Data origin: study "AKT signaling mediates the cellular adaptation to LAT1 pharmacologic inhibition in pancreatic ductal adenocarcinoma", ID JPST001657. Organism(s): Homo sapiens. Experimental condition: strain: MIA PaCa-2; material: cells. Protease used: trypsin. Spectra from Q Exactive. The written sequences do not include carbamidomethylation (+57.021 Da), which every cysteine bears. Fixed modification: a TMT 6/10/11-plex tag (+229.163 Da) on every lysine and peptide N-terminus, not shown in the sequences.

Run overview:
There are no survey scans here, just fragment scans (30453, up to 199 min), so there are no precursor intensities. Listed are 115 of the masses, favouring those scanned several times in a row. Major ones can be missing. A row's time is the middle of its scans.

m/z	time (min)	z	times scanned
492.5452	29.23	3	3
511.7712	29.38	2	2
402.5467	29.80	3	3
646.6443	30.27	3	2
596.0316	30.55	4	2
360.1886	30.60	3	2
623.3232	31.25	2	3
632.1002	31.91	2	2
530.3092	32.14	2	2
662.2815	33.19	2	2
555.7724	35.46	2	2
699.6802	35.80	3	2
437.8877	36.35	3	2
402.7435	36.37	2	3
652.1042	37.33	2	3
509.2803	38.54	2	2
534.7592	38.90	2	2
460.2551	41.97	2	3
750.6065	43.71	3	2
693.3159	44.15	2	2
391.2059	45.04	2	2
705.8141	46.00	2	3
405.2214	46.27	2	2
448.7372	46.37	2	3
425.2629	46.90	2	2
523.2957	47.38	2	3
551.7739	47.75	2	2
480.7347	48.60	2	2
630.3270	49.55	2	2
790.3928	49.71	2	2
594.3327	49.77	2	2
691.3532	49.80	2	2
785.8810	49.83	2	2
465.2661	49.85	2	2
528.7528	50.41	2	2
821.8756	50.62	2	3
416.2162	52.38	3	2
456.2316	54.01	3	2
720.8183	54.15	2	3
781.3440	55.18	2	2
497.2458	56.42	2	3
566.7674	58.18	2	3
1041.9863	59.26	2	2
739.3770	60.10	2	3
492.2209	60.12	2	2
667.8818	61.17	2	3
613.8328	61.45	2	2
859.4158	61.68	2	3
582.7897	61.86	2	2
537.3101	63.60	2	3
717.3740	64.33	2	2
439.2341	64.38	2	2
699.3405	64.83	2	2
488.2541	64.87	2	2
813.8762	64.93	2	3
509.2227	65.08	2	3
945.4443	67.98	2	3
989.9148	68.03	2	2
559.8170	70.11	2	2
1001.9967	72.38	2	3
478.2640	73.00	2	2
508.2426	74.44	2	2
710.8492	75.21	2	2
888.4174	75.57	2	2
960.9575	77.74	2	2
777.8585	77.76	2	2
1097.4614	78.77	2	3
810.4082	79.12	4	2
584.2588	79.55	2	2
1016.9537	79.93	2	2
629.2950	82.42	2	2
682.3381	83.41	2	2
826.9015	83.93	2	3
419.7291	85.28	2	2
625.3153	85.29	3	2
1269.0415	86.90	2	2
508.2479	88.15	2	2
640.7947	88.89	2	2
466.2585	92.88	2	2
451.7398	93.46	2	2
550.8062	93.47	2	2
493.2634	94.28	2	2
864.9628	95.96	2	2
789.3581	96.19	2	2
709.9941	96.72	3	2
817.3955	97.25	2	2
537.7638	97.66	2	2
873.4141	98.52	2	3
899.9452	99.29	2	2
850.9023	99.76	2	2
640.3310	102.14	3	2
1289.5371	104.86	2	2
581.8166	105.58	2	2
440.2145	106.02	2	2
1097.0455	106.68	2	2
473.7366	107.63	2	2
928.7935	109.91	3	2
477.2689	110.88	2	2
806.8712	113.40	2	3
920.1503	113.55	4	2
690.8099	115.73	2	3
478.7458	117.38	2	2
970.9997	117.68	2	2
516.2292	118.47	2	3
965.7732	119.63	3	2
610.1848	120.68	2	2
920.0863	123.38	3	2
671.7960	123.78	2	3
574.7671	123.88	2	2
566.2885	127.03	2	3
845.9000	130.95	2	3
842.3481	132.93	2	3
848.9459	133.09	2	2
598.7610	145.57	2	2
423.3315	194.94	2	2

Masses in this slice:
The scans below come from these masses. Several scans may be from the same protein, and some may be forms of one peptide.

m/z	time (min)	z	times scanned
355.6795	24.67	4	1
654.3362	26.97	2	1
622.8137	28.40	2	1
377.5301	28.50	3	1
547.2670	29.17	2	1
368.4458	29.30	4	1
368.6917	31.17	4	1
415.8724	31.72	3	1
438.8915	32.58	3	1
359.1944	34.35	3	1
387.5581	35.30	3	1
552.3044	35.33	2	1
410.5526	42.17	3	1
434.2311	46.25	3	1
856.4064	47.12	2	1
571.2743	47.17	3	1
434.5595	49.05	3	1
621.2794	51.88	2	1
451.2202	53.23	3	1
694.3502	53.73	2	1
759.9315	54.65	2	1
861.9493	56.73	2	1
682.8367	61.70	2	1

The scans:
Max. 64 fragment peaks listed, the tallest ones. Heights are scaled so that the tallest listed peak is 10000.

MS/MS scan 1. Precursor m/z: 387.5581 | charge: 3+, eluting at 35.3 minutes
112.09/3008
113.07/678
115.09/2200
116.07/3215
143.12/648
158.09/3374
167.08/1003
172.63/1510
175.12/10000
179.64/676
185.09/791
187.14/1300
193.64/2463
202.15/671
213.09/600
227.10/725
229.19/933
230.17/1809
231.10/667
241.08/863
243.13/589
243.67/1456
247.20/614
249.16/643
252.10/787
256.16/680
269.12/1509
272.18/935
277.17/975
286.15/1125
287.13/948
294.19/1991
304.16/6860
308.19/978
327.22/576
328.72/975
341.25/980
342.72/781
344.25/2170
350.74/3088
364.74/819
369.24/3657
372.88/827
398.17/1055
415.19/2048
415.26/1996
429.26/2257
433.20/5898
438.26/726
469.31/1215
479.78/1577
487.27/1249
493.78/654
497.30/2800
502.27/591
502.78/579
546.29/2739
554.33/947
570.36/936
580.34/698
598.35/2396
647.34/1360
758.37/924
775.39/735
Sequences that fit: {"RQTIEER": "99%"}
Source protein: Eukaryotic translation initiation factor 3 subunit A (EIF3A, Q14152)
Identified fragments: 112.09 [imm(R-NH3)], 158.09 [y1-NH3], 175.12 [y1], 193.64 [b1²⁺], 230.17 [tag ion], 243.13 [int(IE)], 249.16 [b2-NH3²⁺], 286.15 [y2-H2O], 287.13 [y2-NH3], 304.16 [y2], 308.19 [b3²⁺], 364.74 [b4²⁺], 415.19 [y3-H2O], 429.26 [b5²⁺], 433.20 [y3], 493.78 [b6²⁺], 497.30 [b2-NH3], 546.29 [y4], 598.35 [b3-NH3], 647.34 [y5], 758.37 [y6-NH3], 775.39 [y6]

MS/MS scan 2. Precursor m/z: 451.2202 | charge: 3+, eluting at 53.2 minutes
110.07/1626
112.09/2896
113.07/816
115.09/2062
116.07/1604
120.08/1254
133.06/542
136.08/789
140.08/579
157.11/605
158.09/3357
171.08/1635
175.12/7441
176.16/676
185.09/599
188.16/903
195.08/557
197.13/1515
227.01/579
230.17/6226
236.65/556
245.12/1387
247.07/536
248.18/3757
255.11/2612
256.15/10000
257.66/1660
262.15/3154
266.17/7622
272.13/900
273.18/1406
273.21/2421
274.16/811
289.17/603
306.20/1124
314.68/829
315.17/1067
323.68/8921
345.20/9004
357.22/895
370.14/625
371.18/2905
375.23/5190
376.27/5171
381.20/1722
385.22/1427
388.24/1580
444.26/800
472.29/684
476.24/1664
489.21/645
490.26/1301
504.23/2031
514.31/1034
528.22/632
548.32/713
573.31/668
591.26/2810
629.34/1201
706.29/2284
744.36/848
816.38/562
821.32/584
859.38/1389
Sequences that fit: {"N(+0.98)MDDDRLSR": "99%"}
Source protein: Eukaryotic translation initiation factor 3 subunit A (EIF3A, Q14152)
Identified fragments: 112.09 [imm(R-NH3)], 157.11 [y1-H2O], 158.09 [y1-NH3], 175.12 [y1], 230.17 [tag ion], 245.12 [y2-NH3], 247.07 [int(MD)], 257.66 [y4-NH3²⁺], 262.15 [y2], 266.17 [y4²⁺], 272.13 [int(DR)], 314.68 [y5-H2O²⁺], 315.17 [y5-NH3²⁺], 323.68 [y5²⁺], 345.20 [b1], 357.22 [y3-H2O], 375.23 [y3], 381.20 [y6²⁺], 385.22 [int(DRL)], 476.24 [b2], 489.21 [b6²⁺], 504.23 [y8²⁺], 514.31 [y4-NH3], 591.26 [b3], 629.34 [y5-NH3], 706.29 [b4], 744.36 [y6-NH3], 821.32 [b5], 859.38 [y7-NH3]

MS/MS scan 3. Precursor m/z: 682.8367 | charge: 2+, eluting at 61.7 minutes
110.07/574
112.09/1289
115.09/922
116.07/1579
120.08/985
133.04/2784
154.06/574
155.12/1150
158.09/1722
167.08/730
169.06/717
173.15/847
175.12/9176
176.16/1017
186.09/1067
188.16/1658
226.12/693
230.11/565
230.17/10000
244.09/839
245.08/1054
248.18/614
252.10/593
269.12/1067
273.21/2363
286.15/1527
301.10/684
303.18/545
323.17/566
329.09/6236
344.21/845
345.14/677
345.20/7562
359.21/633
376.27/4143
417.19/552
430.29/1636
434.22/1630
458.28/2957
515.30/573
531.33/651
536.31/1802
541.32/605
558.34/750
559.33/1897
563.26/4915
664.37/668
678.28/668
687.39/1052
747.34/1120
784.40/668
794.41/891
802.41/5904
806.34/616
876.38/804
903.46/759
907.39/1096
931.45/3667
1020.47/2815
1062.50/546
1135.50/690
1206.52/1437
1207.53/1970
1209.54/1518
Sequences that fit: {"N(+0.98)LTQDEMQR": "99%"}
Source protein: Eukaryotic translation initiation factor 3 subunit A (EIF3A, Q14152)
Identified fragments: 112.09 [imm(R-NH3)], 158.09 [y1-NH3], 175.12 [y1], 230.11 [int(TQ)], 230.17 [tag ion], 244.09 [int(QD)], 245.08 [int(DE)], 286.15 [y2-NH3], 303.18 [y2], 345.14 [int(TQD)], 345.20 [b1], 417.19 [y3-NH3], 430.29 [a2], 434.22 [y3], 458.28 [b2], 531.33 [a3], 541.32 [b3-H2O], 559.33 [b3], 563.26 [y4], 678.28 [y5], 687.39 [b4], 784.40 [b5-H2O], 802.41 [b5], 806.34 [y6], 903.46 [a6], 907.39 [y7], 931.45 [b6], 1020.47 [y8], 1062.50 [b7]

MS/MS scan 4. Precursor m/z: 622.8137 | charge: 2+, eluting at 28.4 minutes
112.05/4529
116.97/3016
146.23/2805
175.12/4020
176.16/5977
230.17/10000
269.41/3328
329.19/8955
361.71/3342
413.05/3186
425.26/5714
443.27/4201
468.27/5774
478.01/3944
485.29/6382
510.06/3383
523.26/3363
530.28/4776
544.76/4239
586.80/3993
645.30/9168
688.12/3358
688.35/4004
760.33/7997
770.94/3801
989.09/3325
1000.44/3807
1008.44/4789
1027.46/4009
Sequences that fit: {"NADDDRGPR": "99%"}
Source protein: Eukaryotic translation initiation factor 3 subunit A (EIF3A, Q14152)
Identified fragments: 175.12 [y1], 230.17 [tag ion], 329.19 [y3], 468.27 [y4-NH3], 485.29 [y4], 530.28 [b3], 645.30 [b4], 760.33 [b5]

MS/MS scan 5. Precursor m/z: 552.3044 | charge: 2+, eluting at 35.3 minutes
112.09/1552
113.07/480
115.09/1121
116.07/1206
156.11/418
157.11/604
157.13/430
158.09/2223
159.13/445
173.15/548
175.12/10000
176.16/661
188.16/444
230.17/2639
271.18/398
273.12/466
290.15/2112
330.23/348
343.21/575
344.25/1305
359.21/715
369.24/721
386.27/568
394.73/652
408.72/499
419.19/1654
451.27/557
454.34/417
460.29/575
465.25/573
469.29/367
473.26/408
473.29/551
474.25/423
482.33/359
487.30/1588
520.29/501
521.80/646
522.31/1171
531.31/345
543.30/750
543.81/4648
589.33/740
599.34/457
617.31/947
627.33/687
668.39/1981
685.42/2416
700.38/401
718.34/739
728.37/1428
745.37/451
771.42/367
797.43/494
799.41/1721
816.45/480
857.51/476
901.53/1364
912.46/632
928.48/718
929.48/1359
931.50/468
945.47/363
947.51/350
Sequences that fit: {"RIADEDR": "80%"}
Source protein: Eukaryotic translation initiation factor 3 subunit A (EIF3A, Q14152), if the peptide is right
Identified fragments: 112.09 [imm(R-NH3)], 157.11 [y1-H2O], 158.09 [y1-NH3], 175.12 [y1], 230.17 [tag ion], 273.12 [y2-NH3], 290.15 [y2], 343.21 [b4²⁺], 386.27 [b1], 419.19 [y3], 465.25 [b6²⁺], 482.33 [b2-NH3], 543.30 [p-H2O²⁺], 668.39 [b4-NH3], 685.42 [b4], 718.34 [y6], 797.43 [b5-NH3], 912.46 [b6-NH3], 929.48 [b6]

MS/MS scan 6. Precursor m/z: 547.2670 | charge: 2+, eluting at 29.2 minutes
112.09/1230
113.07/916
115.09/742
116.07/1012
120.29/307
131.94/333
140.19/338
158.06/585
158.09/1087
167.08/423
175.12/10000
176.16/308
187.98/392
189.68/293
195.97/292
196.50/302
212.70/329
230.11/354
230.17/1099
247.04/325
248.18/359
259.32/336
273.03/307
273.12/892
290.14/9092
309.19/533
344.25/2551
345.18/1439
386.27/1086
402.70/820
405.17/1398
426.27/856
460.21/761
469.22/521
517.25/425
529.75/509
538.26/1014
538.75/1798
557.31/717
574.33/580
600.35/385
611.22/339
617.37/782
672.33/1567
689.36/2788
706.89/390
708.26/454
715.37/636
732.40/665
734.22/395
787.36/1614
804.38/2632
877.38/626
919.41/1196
Sequences that fit: {"RGMDDDR": "98%"}
Source protein: Eukaryotic translation initiation factor 3 subunit A (EIF3A, Q14152)
Identified fragments: 112.09 [imm(R-NH3)], 158.09 [y1-NH3], 175.12 [y1], 230.17 [tag ion], 273.12 [y2-NH3], 290.14 [y2], 345.18 [b4²⁺], 386.27 [b1], 402.70 [b5²⁺], 405.17 [y3], 426.27 [b2-NH3], 460.21 [b6²⁺], 538.26 [p-H2O²⁺], 538.75 [p-NH3²⁺], 557.31 [b3-NH3], 574.33 [b3], 672.33 [b4-NH3], 689.36 [b4], 708.26 [y6], 787.36 [b5-NH3], 804.38 [b5], 919.41 [b6]

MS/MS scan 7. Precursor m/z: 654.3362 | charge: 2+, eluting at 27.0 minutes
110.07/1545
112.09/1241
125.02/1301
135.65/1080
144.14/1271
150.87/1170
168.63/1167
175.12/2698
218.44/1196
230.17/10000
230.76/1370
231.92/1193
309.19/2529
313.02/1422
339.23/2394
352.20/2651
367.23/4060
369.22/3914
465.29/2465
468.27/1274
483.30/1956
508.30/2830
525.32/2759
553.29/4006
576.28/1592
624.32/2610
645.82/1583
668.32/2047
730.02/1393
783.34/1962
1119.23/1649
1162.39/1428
Sequences that fit: {"HADDDRPPR": "99%"}
Source protein: Eukaryotic translation initiation factor 3 subunit A (EIF3A, Q14152)
Identified fragments: 110.07 [imm(H)], 112.09 [imm(R-NH3)], 175.12 [y1], 230.17 [tag ion], 339.23 [a1], 352.20 [y3-NH3], 367.23 [b1], 369.22 [y3], 508.30 [y4-NH3], 525.32 [y4], 553.29 [b3], 645.82 [p-NH3²⁺], 668.32 [b4], 783.34 [b5]

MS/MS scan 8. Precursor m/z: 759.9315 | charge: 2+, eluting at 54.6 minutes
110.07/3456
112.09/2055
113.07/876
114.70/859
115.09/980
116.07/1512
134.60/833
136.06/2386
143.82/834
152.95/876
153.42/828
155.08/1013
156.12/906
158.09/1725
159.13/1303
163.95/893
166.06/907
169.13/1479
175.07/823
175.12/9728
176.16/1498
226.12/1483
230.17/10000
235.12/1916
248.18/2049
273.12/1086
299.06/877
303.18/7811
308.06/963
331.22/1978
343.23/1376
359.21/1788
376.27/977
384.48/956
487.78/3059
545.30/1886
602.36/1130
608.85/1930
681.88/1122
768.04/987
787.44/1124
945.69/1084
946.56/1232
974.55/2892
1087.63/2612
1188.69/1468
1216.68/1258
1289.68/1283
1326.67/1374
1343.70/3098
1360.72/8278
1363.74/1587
Sequences that fit: {"EKEELEQR": "60%"}
Source protein: Eukaryotic translation initiation factor 3 subunit A (EIF3A, Q14152), if the peptide is right
Identified fragments: 112.09 [imm(R-NH3)], 158.09 [y1-NH3], 175.12 [y1], 230.17 [tag ion], 303.18 [y2], 331.22 [a1], 359.21 [b1], 487.78 [b4²⁺], 545.30 [y4], 608.85 [b6²⁺], 946.56 [a4], 974.55 [b4], 1087.63 [b5], 1216.68 [b6]

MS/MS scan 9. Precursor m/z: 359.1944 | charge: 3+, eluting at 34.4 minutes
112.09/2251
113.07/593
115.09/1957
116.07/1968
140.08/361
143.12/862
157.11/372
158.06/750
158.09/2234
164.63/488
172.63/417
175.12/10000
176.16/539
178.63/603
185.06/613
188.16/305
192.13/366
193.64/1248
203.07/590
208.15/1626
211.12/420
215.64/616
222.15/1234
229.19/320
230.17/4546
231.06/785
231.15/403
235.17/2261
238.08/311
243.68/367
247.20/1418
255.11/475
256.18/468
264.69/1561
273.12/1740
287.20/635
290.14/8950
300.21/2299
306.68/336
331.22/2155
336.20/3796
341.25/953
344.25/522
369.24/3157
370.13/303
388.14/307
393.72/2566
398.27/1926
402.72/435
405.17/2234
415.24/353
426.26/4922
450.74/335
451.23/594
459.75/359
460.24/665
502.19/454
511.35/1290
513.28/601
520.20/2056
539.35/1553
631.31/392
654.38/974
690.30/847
Sequences that fit: {"RGLDDDR": "99%"}
Source protein: Eukaryotic translation initiation factor 3 subunit A (EIF3A, Q14152)
Identified fragments: 112.09 [imm(R-NH3)], 157.11 [y1-H2O], 158.09 [y1-NH3], 175.12 [y1], 193.64 [b1²⁺], 203.07 [int(DD-CO)], 222.15 [b2²⁺], 230.17 [tag ion], 231.06 [int(DD)], 273.12 [y2-NH3], 290.14 [y2], 336.20 [b4²⁺], 388.14 [y3-NH3], 393.72 [b5²⁺], 405.17 [y3], 426.26 [b2-NH3], 451.23 [b6²⁺], 502.19 [y4-H2O], 520.20 [y4], 539.35 [b3-NH3], 654.38 [b4-NH3], 690.30 [y6]

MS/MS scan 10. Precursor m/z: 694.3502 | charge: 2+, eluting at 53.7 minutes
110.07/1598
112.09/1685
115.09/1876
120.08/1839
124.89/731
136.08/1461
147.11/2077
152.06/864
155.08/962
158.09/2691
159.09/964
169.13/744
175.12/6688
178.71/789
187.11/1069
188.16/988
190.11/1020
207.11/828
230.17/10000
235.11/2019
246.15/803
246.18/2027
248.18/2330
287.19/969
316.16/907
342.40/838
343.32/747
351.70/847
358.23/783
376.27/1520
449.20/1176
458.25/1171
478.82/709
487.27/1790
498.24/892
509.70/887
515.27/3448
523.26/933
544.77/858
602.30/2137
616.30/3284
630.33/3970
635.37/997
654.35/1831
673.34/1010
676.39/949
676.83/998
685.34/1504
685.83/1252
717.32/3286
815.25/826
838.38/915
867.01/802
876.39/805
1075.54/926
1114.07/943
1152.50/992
Sequences that fit: {"GAEDDRGPWR": "99%"}
Source protein: Eukaryotic translation initiation factor 3 subunit A (EIF3A, Q14152)
Identified fragments: 112.09 [imm(R-NH3)], 158.09 [y1-NH3], 159.09 [imm(W)], 175.12 [y1], 230.17 [tag ion], 287.19 [b1], 358.23 [b2], 458.25 [y3], 487.27 [b3], 498.24 [y4-NH3], 515.27 [y4], 602.30 [b4], 654.35 [y5-NH3], 685.34 [p-H2O²⁺], 685.83 [p-NH3²⁺], 717.32 [b5]

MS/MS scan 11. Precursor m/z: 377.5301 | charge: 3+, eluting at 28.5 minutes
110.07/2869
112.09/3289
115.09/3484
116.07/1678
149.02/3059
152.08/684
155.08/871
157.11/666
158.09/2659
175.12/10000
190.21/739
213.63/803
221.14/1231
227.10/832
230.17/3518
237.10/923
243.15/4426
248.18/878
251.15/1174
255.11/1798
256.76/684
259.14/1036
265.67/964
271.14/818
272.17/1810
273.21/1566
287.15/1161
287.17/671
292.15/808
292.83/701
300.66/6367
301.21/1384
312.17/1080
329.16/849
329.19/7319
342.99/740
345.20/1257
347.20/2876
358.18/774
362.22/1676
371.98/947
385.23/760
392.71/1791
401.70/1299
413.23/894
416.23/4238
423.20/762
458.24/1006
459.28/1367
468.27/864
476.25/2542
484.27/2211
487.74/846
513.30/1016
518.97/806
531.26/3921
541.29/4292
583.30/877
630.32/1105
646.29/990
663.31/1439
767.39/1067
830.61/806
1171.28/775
Against scan 4, the neutral mass is about 114.04 Da lighter. The peaks in common include that scan's y1 and y3. Shifted by that mass: scan 4's b3 to 416.23 (b2 here), b4 to 531.26 (b3 here), b5 to 646.29 (b4 here).
Sequences that fit: {"ADDDRGPR": "99%"}
Source protein: Eukaryotic translation initiation factor 3 subunit A (EIF3A, Q14152)
Identified fragments: 112.09 [imm(R-NH3)], 155.08 [int(GP)], 157.11 [y1-H2O], 158.09 [y1-NH3], 175.12 [y1], 230.17 [tag ion], 243.15 [y4²⁺], 272.17 [y2], 273.21 [a1], 292.15 [y5-NH3²⁺], 300.66 [y5²⁺], 301.21 [b1], 312.17 [y3-NH3], 329.16 [int(DRG)], 329.19 [y3], 358.18 [y6²⁺], 401.70 [b5²⁺], 416.23 [b2], 468.27 [y4-NH3], 531.26 [b3], 583.30 [y5-NH3], 646.29 [b4]

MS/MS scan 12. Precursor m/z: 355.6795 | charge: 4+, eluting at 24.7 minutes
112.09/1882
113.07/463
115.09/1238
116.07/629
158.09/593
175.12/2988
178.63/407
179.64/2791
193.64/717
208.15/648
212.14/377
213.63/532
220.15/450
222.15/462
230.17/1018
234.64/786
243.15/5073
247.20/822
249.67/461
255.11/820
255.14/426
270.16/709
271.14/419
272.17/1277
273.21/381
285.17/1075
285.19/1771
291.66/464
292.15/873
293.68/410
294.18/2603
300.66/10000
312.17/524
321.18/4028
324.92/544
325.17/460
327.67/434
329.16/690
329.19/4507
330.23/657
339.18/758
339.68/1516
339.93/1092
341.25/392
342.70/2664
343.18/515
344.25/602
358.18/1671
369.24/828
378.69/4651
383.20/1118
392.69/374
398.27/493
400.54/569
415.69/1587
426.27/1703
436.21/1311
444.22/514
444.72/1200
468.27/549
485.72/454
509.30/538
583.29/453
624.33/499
Sequences that fit: {"RGM(+15.99)DDDRGPR": "99%"}
Source protein: Eukaryotic translation initiation factor 3 subunit A (EIF3A, Q14152)
Identified fragments: 112.09 [imm(R-NH3)], 158.09 [y1-NH3], 175.12 [y1], 193.64 [b1²⁺], 222.15 [b2²⁺], 230.17 [tag ion], 234.64 [y4-NH3²⁺], 243.15 [y4²⁺], 255.14 [y2-NH3], 272.17 [y2], 291.66 [y5-H2O²⁺], 292.15 [y5-NH3²⁺], 300.66 [y5²⁺], 312.17 [y3-NH3], 329.16 [int(DRG)], 329.19 [y3], 339.68 [p-CH4SO⁴⁺], 339.93 [p-CH4SO⁴⁺ isotope], 358.18 [y6²⁺], 415.69 [y7²⁺], 426.27 [b2-NH3], 468.27 [y4-NH3], 583.29 [y5-NH3]

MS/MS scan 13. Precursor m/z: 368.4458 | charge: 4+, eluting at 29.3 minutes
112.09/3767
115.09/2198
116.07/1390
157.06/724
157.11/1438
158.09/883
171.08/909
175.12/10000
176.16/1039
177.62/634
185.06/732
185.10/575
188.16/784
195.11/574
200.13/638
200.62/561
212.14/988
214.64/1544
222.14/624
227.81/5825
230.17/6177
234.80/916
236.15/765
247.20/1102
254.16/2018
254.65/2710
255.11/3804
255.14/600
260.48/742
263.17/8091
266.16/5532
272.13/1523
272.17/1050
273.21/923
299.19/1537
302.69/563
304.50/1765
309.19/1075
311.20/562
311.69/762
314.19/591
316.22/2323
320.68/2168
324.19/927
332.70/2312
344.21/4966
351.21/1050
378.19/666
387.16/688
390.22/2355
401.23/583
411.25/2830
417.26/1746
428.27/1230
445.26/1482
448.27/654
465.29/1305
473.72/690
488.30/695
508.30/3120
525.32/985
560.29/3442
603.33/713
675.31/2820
Sequences that fit: {"NTDDDRPPRR": "99%"}
Source protein: Eukaryotic translation initiation factor 3 subunit A (EIF3A, Q14152)
Identified fragments: 112.09 [imm(R-NH3)], 157.11 [y1-H2O], 158.09 [y1-NH3], 175.12 [y1], 195.11 [int(PP)], 214.64 [y3²⁺], 227.81 [y5³⁺], 230.17 [tag ion], 254.16 [int(RP)], 254.65 [y4-NH3²⁺], 263.17 [y4²⁺], 266.16 [y6³⁺], 272.13 [int(DR)], 304.50 [y7³⁺], 314.19 [y2-NH3], 316.22 [a1], 332.70 [y5-NH3²⁺], 344.21 [b1], 351.21 [int(RPP)], 387.16 [int(DDR)], 390.22 [y6-NH3²⁺], 411.25 [y3-NH3], 417.26 [a2], 428.27 [y3], 445.26 [b2], 473.72 [b6²⁺], 508.30 [y4-NH3], 525.32 [y4], 560.29 [b3], 675.31 [b4]

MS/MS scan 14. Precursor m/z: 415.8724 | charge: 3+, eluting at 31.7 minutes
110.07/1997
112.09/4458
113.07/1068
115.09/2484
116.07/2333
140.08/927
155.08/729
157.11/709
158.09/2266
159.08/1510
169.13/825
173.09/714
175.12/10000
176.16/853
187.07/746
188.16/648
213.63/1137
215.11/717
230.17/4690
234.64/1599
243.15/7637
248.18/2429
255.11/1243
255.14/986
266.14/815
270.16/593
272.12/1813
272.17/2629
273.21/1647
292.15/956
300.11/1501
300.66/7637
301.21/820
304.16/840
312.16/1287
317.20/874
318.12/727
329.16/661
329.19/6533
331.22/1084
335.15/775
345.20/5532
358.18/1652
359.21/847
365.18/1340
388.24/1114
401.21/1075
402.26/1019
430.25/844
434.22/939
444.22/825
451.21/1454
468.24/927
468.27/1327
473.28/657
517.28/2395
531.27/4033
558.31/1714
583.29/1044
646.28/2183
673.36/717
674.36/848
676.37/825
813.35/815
Against scan 4, the neutral mass is about 0.98 Da heavier. The peaks in common include that scan's y1 and y3. Moved by the same mass: that scan's b3 to 531.27, b4 to 646.28.
Sequences that fit: {"N(+0.98)ADDDRGPR": "99%"}
Source protein: Eukaryotic translation initiation factor 3 subunit A (EIF3A, Q14152)
Identified fragments: 112.09 [imm(R-NH3)], 155.08 [int(GP)], 157.11 [y1-H2O], 158.09 [y1-NH3], 159.08 [int(AD-CO)], 175.12 [y1], 187.07 [int(AD)], 230.17 [tag ion], 234.64 [y4-NH3²⁺], 243.15 [y4²⁺], 255.14 [y2-NH3], 272.17 [y2], 292.15 [y5-NH3²⁺], 300.66 [y5²⁺], 312.16 [y3-NH3], 317.20 [a1], 329.16 [int(DRG)], 329.19 [y3], 345.20 [b1], 358.18 [y6²⁺], 388.24 [a2], 451.21 [y8²⁺], 468.27 [y4-NH3], 531.27 [b3], 583.29 [y5-NH3], 646.28 [b4], 813.35 [y7-NH3]

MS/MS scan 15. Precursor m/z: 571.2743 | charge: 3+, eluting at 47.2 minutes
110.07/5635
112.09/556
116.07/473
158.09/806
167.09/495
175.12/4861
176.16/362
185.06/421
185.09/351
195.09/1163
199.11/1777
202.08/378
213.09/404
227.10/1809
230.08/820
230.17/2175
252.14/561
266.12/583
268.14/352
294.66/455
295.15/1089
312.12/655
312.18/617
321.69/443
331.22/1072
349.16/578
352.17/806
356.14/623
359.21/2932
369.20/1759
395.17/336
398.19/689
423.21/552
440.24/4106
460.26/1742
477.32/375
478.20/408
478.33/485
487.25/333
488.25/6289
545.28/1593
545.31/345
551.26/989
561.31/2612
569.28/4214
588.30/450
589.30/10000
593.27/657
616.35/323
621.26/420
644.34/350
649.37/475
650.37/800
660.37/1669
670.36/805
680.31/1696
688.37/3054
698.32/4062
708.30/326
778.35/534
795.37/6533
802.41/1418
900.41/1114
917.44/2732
Sequences that fit: {"EETVNDPEEAGHR": "99%"}
Source protein: Nucleolar protein 56 (NOP56, O00567)
Identified fragments: 110.07 [imm(H)], 112.09 [imm(R-NH3)], 158.09 [y1-NH3], 167.09 [int(GH-CO)], 175.12 [y1], 185.09 [int(DP-CO)], 195.09 [int(GH)], 199.11 [int(PE-CO)], 202.08 [int(ND-CO)], 213.09 [int(DP)], 227.10 [int(PE)], 230.08 [int(ND)], 230.17 [tag ion], 266.12 [int(AGH)], 295.15 [y2-NH3], 312.18 [y2], 331.22 [a1], 352.17 [y3-NH3], 356.14 [int(PEE)], 359.21 [b1], 369.20 [y3], 395.17 [int(EAGH)], 398.19 [y7²⁺], 423.21 [y4-NH3], 440.24 [y4], 460.26 [a2], 488.25 [b2], 551.26 [y5-H2O], 561.31 [a3], 569.28 [y5], 589.30 [b3], 621.26 [int(PEEAGH)], 660.37 [a4], 670.36 [b4-H2O], 680.31 [y6-H2O], 688.37 [b4], 698.32 [y6], 778.35 [y7-NH3], 795.37 [y7], 802.41 [b5], 900.41 [b6-NH3], 917.44 [b6]

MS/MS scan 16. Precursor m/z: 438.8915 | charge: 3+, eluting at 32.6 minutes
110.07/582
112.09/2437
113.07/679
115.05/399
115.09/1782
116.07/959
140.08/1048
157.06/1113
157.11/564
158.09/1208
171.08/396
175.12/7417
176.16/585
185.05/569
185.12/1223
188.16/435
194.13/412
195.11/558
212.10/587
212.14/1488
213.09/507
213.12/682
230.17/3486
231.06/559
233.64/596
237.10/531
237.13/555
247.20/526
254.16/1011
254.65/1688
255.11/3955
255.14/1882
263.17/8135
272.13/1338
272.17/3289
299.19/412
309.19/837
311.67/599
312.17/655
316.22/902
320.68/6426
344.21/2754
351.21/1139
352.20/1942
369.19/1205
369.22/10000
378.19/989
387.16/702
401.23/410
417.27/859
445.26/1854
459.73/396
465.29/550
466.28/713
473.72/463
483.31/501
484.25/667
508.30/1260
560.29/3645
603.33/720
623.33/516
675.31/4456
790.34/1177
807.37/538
Compared with scan 13, the neutral mass is about 156.10 Da lighter. Shared peaks include that scan's b1, b2, b3, b4, b6²⁺ and y1. Moved by the same mass, divided by the ion's charge: scan 13's y3 to 272.17 (y2 here), y4 to 369.22 (y3 here), y4²⁺ to 185.12 (y3²⁺ here).
Sequences that fit: {"NTDDDRPPR": "99%"}
Source protein: Eukaryotic translation initiation factor 3 subunit A (EIF3A, Q14152)
Identified fragments: 112.09 [imm(R-NH3)], 157.11 [y1-H2O], 158.09 [y1-NH3], 175.12 [y1], 185.12 [y3²⁺], 195.11 [int(PP)], 230.17 [tag ion], 231.06 [int(DD)], 254.16 [y2-H2O], 254.65 [y4-NH3²⁺], 255.14 [y2-NH3], 263.17 [y4²⁺], 272.13 [int(DR)], 272.17 [y2], 311.67 [y5-H2O²⁺], 312.17 [y5-NH3²⁺], 316.22 [a1], 320.68 [y5²⁺], 344.21 [b1], 351.21 [y3-H2O], 352.20 [y3-NH3], 369.19 [y6-H2O²⁺], 369.22 [y3], 378.19 [y6²⁺], 387.16 [int(DDR)], 417.27 [a2], 445.26 [b2], 473.72 [b6²⁺], 508.30 [y4-NH3], 560.29 [b3], 623.33 [y5-NH3], 675.31 [b4], 790.34 [b5]

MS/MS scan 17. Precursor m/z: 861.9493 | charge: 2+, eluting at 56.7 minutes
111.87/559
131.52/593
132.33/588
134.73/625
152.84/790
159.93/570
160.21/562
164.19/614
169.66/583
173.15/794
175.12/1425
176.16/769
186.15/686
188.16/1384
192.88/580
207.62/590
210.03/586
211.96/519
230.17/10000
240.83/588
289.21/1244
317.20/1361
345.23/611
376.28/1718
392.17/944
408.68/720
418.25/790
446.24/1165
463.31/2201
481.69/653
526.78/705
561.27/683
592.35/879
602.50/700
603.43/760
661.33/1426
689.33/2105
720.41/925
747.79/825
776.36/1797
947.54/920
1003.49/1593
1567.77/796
Sequences that fit: {"SENESLNQESK": "99%"}
Source protein: Actin-histidine N-methyltransferase (SETD3, Q86TU7)
Identified fragments: 230.17 [tag ion], 289.21 [a1], 317.20 [b1], 376.28 [y1], 418.25 [a2], 446.24 [b2], 463.31 [y2], 592.35 [y3], 661.33 [a4], 689.33 [b4], 720.41 [y4], 776.36 [b5], 947.54 [y6], 1003.49 [b7]

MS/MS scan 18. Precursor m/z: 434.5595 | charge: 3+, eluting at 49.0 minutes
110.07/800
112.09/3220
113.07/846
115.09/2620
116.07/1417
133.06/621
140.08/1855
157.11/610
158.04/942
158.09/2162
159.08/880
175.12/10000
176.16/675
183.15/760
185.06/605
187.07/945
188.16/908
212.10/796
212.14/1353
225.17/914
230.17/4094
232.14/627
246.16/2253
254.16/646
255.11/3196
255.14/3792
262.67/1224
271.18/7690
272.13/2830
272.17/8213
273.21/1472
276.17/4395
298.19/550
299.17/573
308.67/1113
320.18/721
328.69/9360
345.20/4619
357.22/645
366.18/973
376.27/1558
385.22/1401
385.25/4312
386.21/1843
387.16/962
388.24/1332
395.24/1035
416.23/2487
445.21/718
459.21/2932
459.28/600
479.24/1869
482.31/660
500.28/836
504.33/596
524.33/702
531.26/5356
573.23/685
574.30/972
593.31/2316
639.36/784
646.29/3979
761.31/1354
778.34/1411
Sequences that fit: {"N(+0.98)ADDDRIPR": "99%"}
Source protein: Eukaryotic translation initiation factor 3 subunit A (EIF3A, Q14152)
Identified fragments: 112.09 [imm(R-NH3)], 157.11 [y1-H2O], 158.09 [y1-NH3], 159.08 [int(AD-CO)], 175.12 [y1], 187.07 [int(AD)], 230.17 [tag ion], 254.16 [y2-H2O], 255.14 [y2-NH3], 262.67 [y4-NH3²⁺], 271.18 [y4²⁺], 272.13 [int(DR)], 272.17 [y2], 320.18 [y5-NH3²⁺], 328.69 [y5²⁺], 345.20 [b1], 385.22 [int(DRI)], 385.25 [y3], 386.21 [y6²⁺], 387.16 [int(DDR)], 388.24 [a2], 416.23 [b2], 459.21 [b6²⁺], 479.24 [y8²⁺], 524.33 [y4-NH3], 531.26 [b3], 639.36 [y5-NH3], 646.29 [b4], 761.31 [b5]

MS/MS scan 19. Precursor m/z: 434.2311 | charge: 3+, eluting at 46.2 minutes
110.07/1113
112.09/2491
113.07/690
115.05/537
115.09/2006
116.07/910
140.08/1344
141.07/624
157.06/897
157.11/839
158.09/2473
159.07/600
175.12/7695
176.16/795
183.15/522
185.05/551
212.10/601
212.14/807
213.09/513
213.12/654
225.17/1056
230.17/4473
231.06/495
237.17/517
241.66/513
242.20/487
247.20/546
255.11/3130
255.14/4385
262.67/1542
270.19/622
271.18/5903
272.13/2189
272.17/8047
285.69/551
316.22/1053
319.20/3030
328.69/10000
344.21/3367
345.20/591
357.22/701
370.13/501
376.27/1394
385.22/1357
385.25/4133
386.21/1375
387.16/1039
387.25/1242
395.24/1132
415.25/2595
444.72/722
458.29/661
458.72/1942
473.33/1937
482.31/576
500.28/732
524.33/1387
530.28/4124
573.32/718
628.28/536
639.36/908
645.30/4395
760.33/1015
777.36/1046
Against scan 18, the neutral mass is about 0.99 Da lighter. Shared peaks include that scan's y1, y2, y3, y4²⁺, y5²⁺ and y6²⁺. Moved by the same mass: that scan's b1 to 344.21, b2 to 415.25, b3 to 530.28, b4 to 645.30, b5 to 760.33.
Sequences that fit: {"NADDDRIPR": "99%"}
Source protein: Eukaryotic translation initiation factor 3 subunit A (EIF3A, Q14152)
Identified fragments: 112.09 [imm(R-NH3)], 157.11 [y1-H2O], 158.09 [y1-NH3], 175.12 [y1], 230.17 [tag ion], 231.06 [int(DD)], 242.20 [int(RI-CO)], 255.14 [y2-NH3], 262.67 [y4-NH3²⁺], 270.19 [int(RI)], 271.18 [y4²⁺], 272.13 [int(DR)], 272.17 [y2], 316.22 [a1], 328.69 [y5²⁺], 344.21 [b1], 385.22 [int(DRI)], 385.25 [y3], 386.21 [y6²⁺], 387.16 [int(DDR)], 387.25 [a2], 415.25 [b2], 458.72 [b6²⁺], 524.33 [y4-NH3], 530.28 [b3], 628.28 [b4-NH3], 639.36 [y5-NH3], 645.30 [b4], 760.33 [b5]

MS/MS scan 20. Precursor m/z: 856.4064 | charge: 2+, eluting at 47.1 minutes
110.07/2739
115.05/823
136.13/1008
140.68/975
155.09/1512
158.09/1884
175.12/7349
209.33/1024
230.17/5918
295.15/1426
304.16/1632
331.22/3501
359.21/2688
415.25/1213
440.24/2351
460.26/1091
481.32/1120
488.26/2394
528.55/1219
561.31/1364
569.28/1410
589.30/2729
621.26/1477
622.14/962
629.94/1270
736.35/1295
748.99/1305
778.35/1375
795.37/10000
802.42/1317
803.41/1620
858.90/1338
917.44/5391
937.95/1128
The same neutral mass as scan 15, at another charge and at about the same time. Shared peaks include that scan's b2, b3, b5, b6, y1, y4, y5 and y7.
Sequences that fit: {"EETVNDPEEAGHR": "99%"}
Source protein: Nucleolar protein 56 (NOP56, O00567)
Identified fragments: 110.07 [imm(H)], 158.09 [y1-NH3], 175.12 [y1], 230.17 [tag ion], 295.15 [y2-NH3], 331.22 [a1], 359.21 [b1], 440.24 [y4], 460.26 [a2], 488.26 [b2], 561.31 [a3], 569.28 [y5], 589.30 [b3], 621.26 [int(PEEAGH)], 778.35 [y7-NH3], 795.37 [y7], 802.42 [b5], 917.44 [b6]

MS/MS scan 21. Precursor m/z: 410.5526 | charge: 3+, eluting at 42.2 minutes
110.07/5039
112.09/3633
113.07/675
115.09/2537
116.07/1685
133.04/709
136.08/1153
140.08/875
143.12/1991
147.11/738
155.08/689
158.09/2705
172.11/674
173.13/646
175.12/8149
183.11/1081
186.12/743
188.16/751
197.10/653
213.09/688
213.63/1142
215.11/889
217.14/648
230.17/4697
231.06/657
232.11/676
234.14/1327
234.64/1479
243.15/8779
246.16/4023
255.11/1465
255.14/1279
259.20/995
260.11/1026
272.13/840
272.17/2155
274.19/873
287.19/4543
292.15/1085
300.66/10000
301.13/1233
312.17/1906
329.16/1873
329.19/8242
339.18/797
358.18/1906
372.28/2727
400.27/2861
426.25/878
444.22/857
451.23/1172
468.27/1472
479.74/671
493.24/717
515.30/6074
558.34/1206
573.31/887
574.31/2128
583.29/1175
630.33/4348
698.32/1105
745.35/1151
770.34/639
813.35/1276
Sequences that fit: {"GLDDDRGPR": "99%"}
Source protein: Eukaryotic translation initiation factor 3 subunit A (EIF3A, Q14152)
Identified fragments: 112.09 [imm(R-NH3)], 155.08 [int(GP)], 158.09 [y1-NH3], 175.12 [y1], 230.17 [tag ion], 231.06 [int(DD)], 234.64 [y4-NH3²⁺], 243.15 [y4²⁺], 255.14 [y2-NH3], 259.20 [a1], 272.13 [int(DR)], 272.17 [y2], 287.19 [b1], 292.15 [y5-NH3²⁺], 300.66 [y5²⁺], 312.17 [y3-NH3], 329.16 [int(DRG)], 329.19 [y3], 358.18 [y6²⁺], 372.28 [a2], 400.27 [b2], 451.23 [b6²⁺], 468.27 [y4-NH3], 479.74 [b7²⁺], 515.30 [b3], 583.29 [y5-NH3], 630.33 [b4], 698.32 [y6-NH3], 745.35 [b5], 813.35 [y7-NH3]

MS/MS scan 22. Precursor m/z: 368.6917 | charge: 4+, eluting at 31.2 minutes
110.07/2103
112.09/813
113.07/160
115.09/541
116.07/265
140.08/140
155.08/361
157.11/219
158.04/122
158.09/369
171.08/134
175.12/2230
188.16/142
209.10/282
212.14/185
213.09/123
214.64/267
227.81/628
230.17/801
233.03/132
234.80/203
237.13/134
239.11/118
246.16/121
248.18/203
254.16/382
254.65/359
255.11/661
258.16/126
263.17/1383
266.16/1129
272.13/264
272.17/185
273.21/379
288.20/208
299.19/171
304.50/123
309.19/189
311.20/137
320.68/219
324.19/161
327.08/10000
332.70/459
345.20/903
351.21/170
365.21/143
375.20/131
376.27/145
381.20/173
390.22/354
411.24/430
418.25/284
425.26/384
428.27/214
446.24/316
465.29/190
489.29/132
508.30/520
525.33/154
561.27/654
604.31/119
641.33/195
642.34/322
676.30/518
Compared with scan 13, the neutral mass is about 0.98 Da heavier. Recurring here: that scan's y1, y3, y3²⁺, y4, y4²⁺, y5³⁺, y6³⁺ and y7³⁺. Moved by the same mass: that scan's b1 to 345.20, b2 to 446.24, b3 to 561.27, b4 to 676.30.
Sequences that fit: {"N(+0.98)TDDDRPPRR": "99%"}
Source protein: Eukaryotic translation initiation factor 3 subunit A (EIF3A, Q14152)
Identified fragments: 112.09 [imm(R-NH3)], 157.11 [y1-H2O], 158.09 [y1-NH3], 175.12 [y1], 214.64 [y3²⁺], 227.81 [y5³⁺], 230.17 [tag ion], 254.65 [y4-NH3²⁺], 263.17 [y4²⁺], 266.16 [y6³⁺], 304.50 [y7³⁺], 332.70 [y5-NH3²⁺], 345.20 [b1], 351.21 [int(RPP)], 390.22 [y6-NH3²⁺], 411.24 [y3-NH3], 418.25 [a2], 428.27 [y3], 446.24 [b2], 508.30 [y4-NH3], 525.33 [y4], 561.27 [b3], 676.30 [b4]

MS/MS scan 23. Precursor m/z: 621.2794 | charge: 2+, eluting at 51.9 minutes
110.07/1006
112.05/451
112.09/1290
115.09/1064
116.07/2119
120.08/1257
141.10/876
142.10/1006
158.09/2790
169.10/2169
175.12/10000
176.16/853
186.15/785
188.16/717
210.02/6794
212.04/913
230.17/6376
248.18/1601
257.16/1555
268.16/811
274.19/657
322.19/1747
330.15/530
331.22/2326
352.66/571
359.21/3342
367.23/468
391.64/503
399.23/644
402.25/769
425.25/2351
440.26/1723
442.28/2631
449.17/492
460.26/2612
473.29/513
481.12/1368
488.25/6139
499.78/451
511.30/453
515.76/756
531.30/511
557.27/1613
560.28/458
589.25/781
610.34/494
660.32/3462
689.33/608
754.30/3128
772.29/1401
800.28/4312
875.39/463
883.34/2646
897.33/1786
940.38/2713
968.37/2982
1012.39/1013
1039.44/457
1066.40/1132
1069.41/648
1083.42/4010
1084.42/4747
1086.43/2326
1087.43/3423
Sequences that fit: unassigned

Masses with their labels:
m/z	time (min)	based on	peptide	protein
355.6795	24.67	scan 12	RGM(+15.99)DDDRGPR	EIF3A
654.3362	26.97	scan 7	HADDDRPPR	EIF3A
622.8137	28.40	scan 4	NADDDRGPR	EIF3A
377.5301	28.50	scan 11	ADDDRGPR	EIF3A
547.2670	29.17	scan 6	RGMDDDR	EIF3A
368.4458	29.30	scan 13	NTDDDRPPRR	EIF3A
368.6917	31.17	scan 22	N(+0.98)TDDDRPPRR	EIF3A
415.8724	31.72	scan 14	N(+0.98)ADDDRGPR	EIF3A
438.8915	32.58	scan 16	NTDDDRPPR	EIF3A
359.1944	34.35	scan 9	RGLDDDR	EIF3A
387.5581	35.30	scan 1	RQTIEER	EIF3A
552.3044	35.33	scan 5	RIADEDR (uncertain)	EIF3A, if the peptide is right
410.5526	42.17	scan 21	GLDDDRGPR	EIF3A
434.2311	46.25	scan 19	NADDDRIPR	EIF3A
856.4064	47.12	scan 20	EETVNDPEEAGHR	NOP56
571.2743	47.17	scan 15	EETVNDPEEAGHR	NOP56
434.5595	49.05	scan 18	N(+0.98)ADDDRIPR	EIF3A
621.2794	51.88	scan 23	unknown	-
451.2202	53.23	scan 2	N(+0.98)MDDDRLSR	EIF3A
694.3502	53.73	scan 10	GAEDDRGPWR	EIF3A
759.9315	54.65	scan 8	EKEELEQR (uncertain)	EIF3A, if the peptide is right
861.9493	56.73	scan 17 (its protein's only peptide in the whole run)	SENESLNQESK	SETD3 (rests on one peptide)
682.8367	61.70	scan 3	N(+0.98)LTQDEMQR	EIF3A

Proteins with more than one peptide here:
- Scans 1, 2, 3, 4, 6, 7, 9, 10, 11, 12, 13, 14, 16, 18, 19, 21 and 22: 14 peptides of Eukaryotic translation initiation factor 3 subunit A (EIF3A, Q14152). These scans cover residues 309-317, 572-578, 960-969, 991-1000, 1011-1019, 1062-1080, 1122-1130 and 1132-1150 of its 1382 residues. Scans 5 and 8 may belong here too.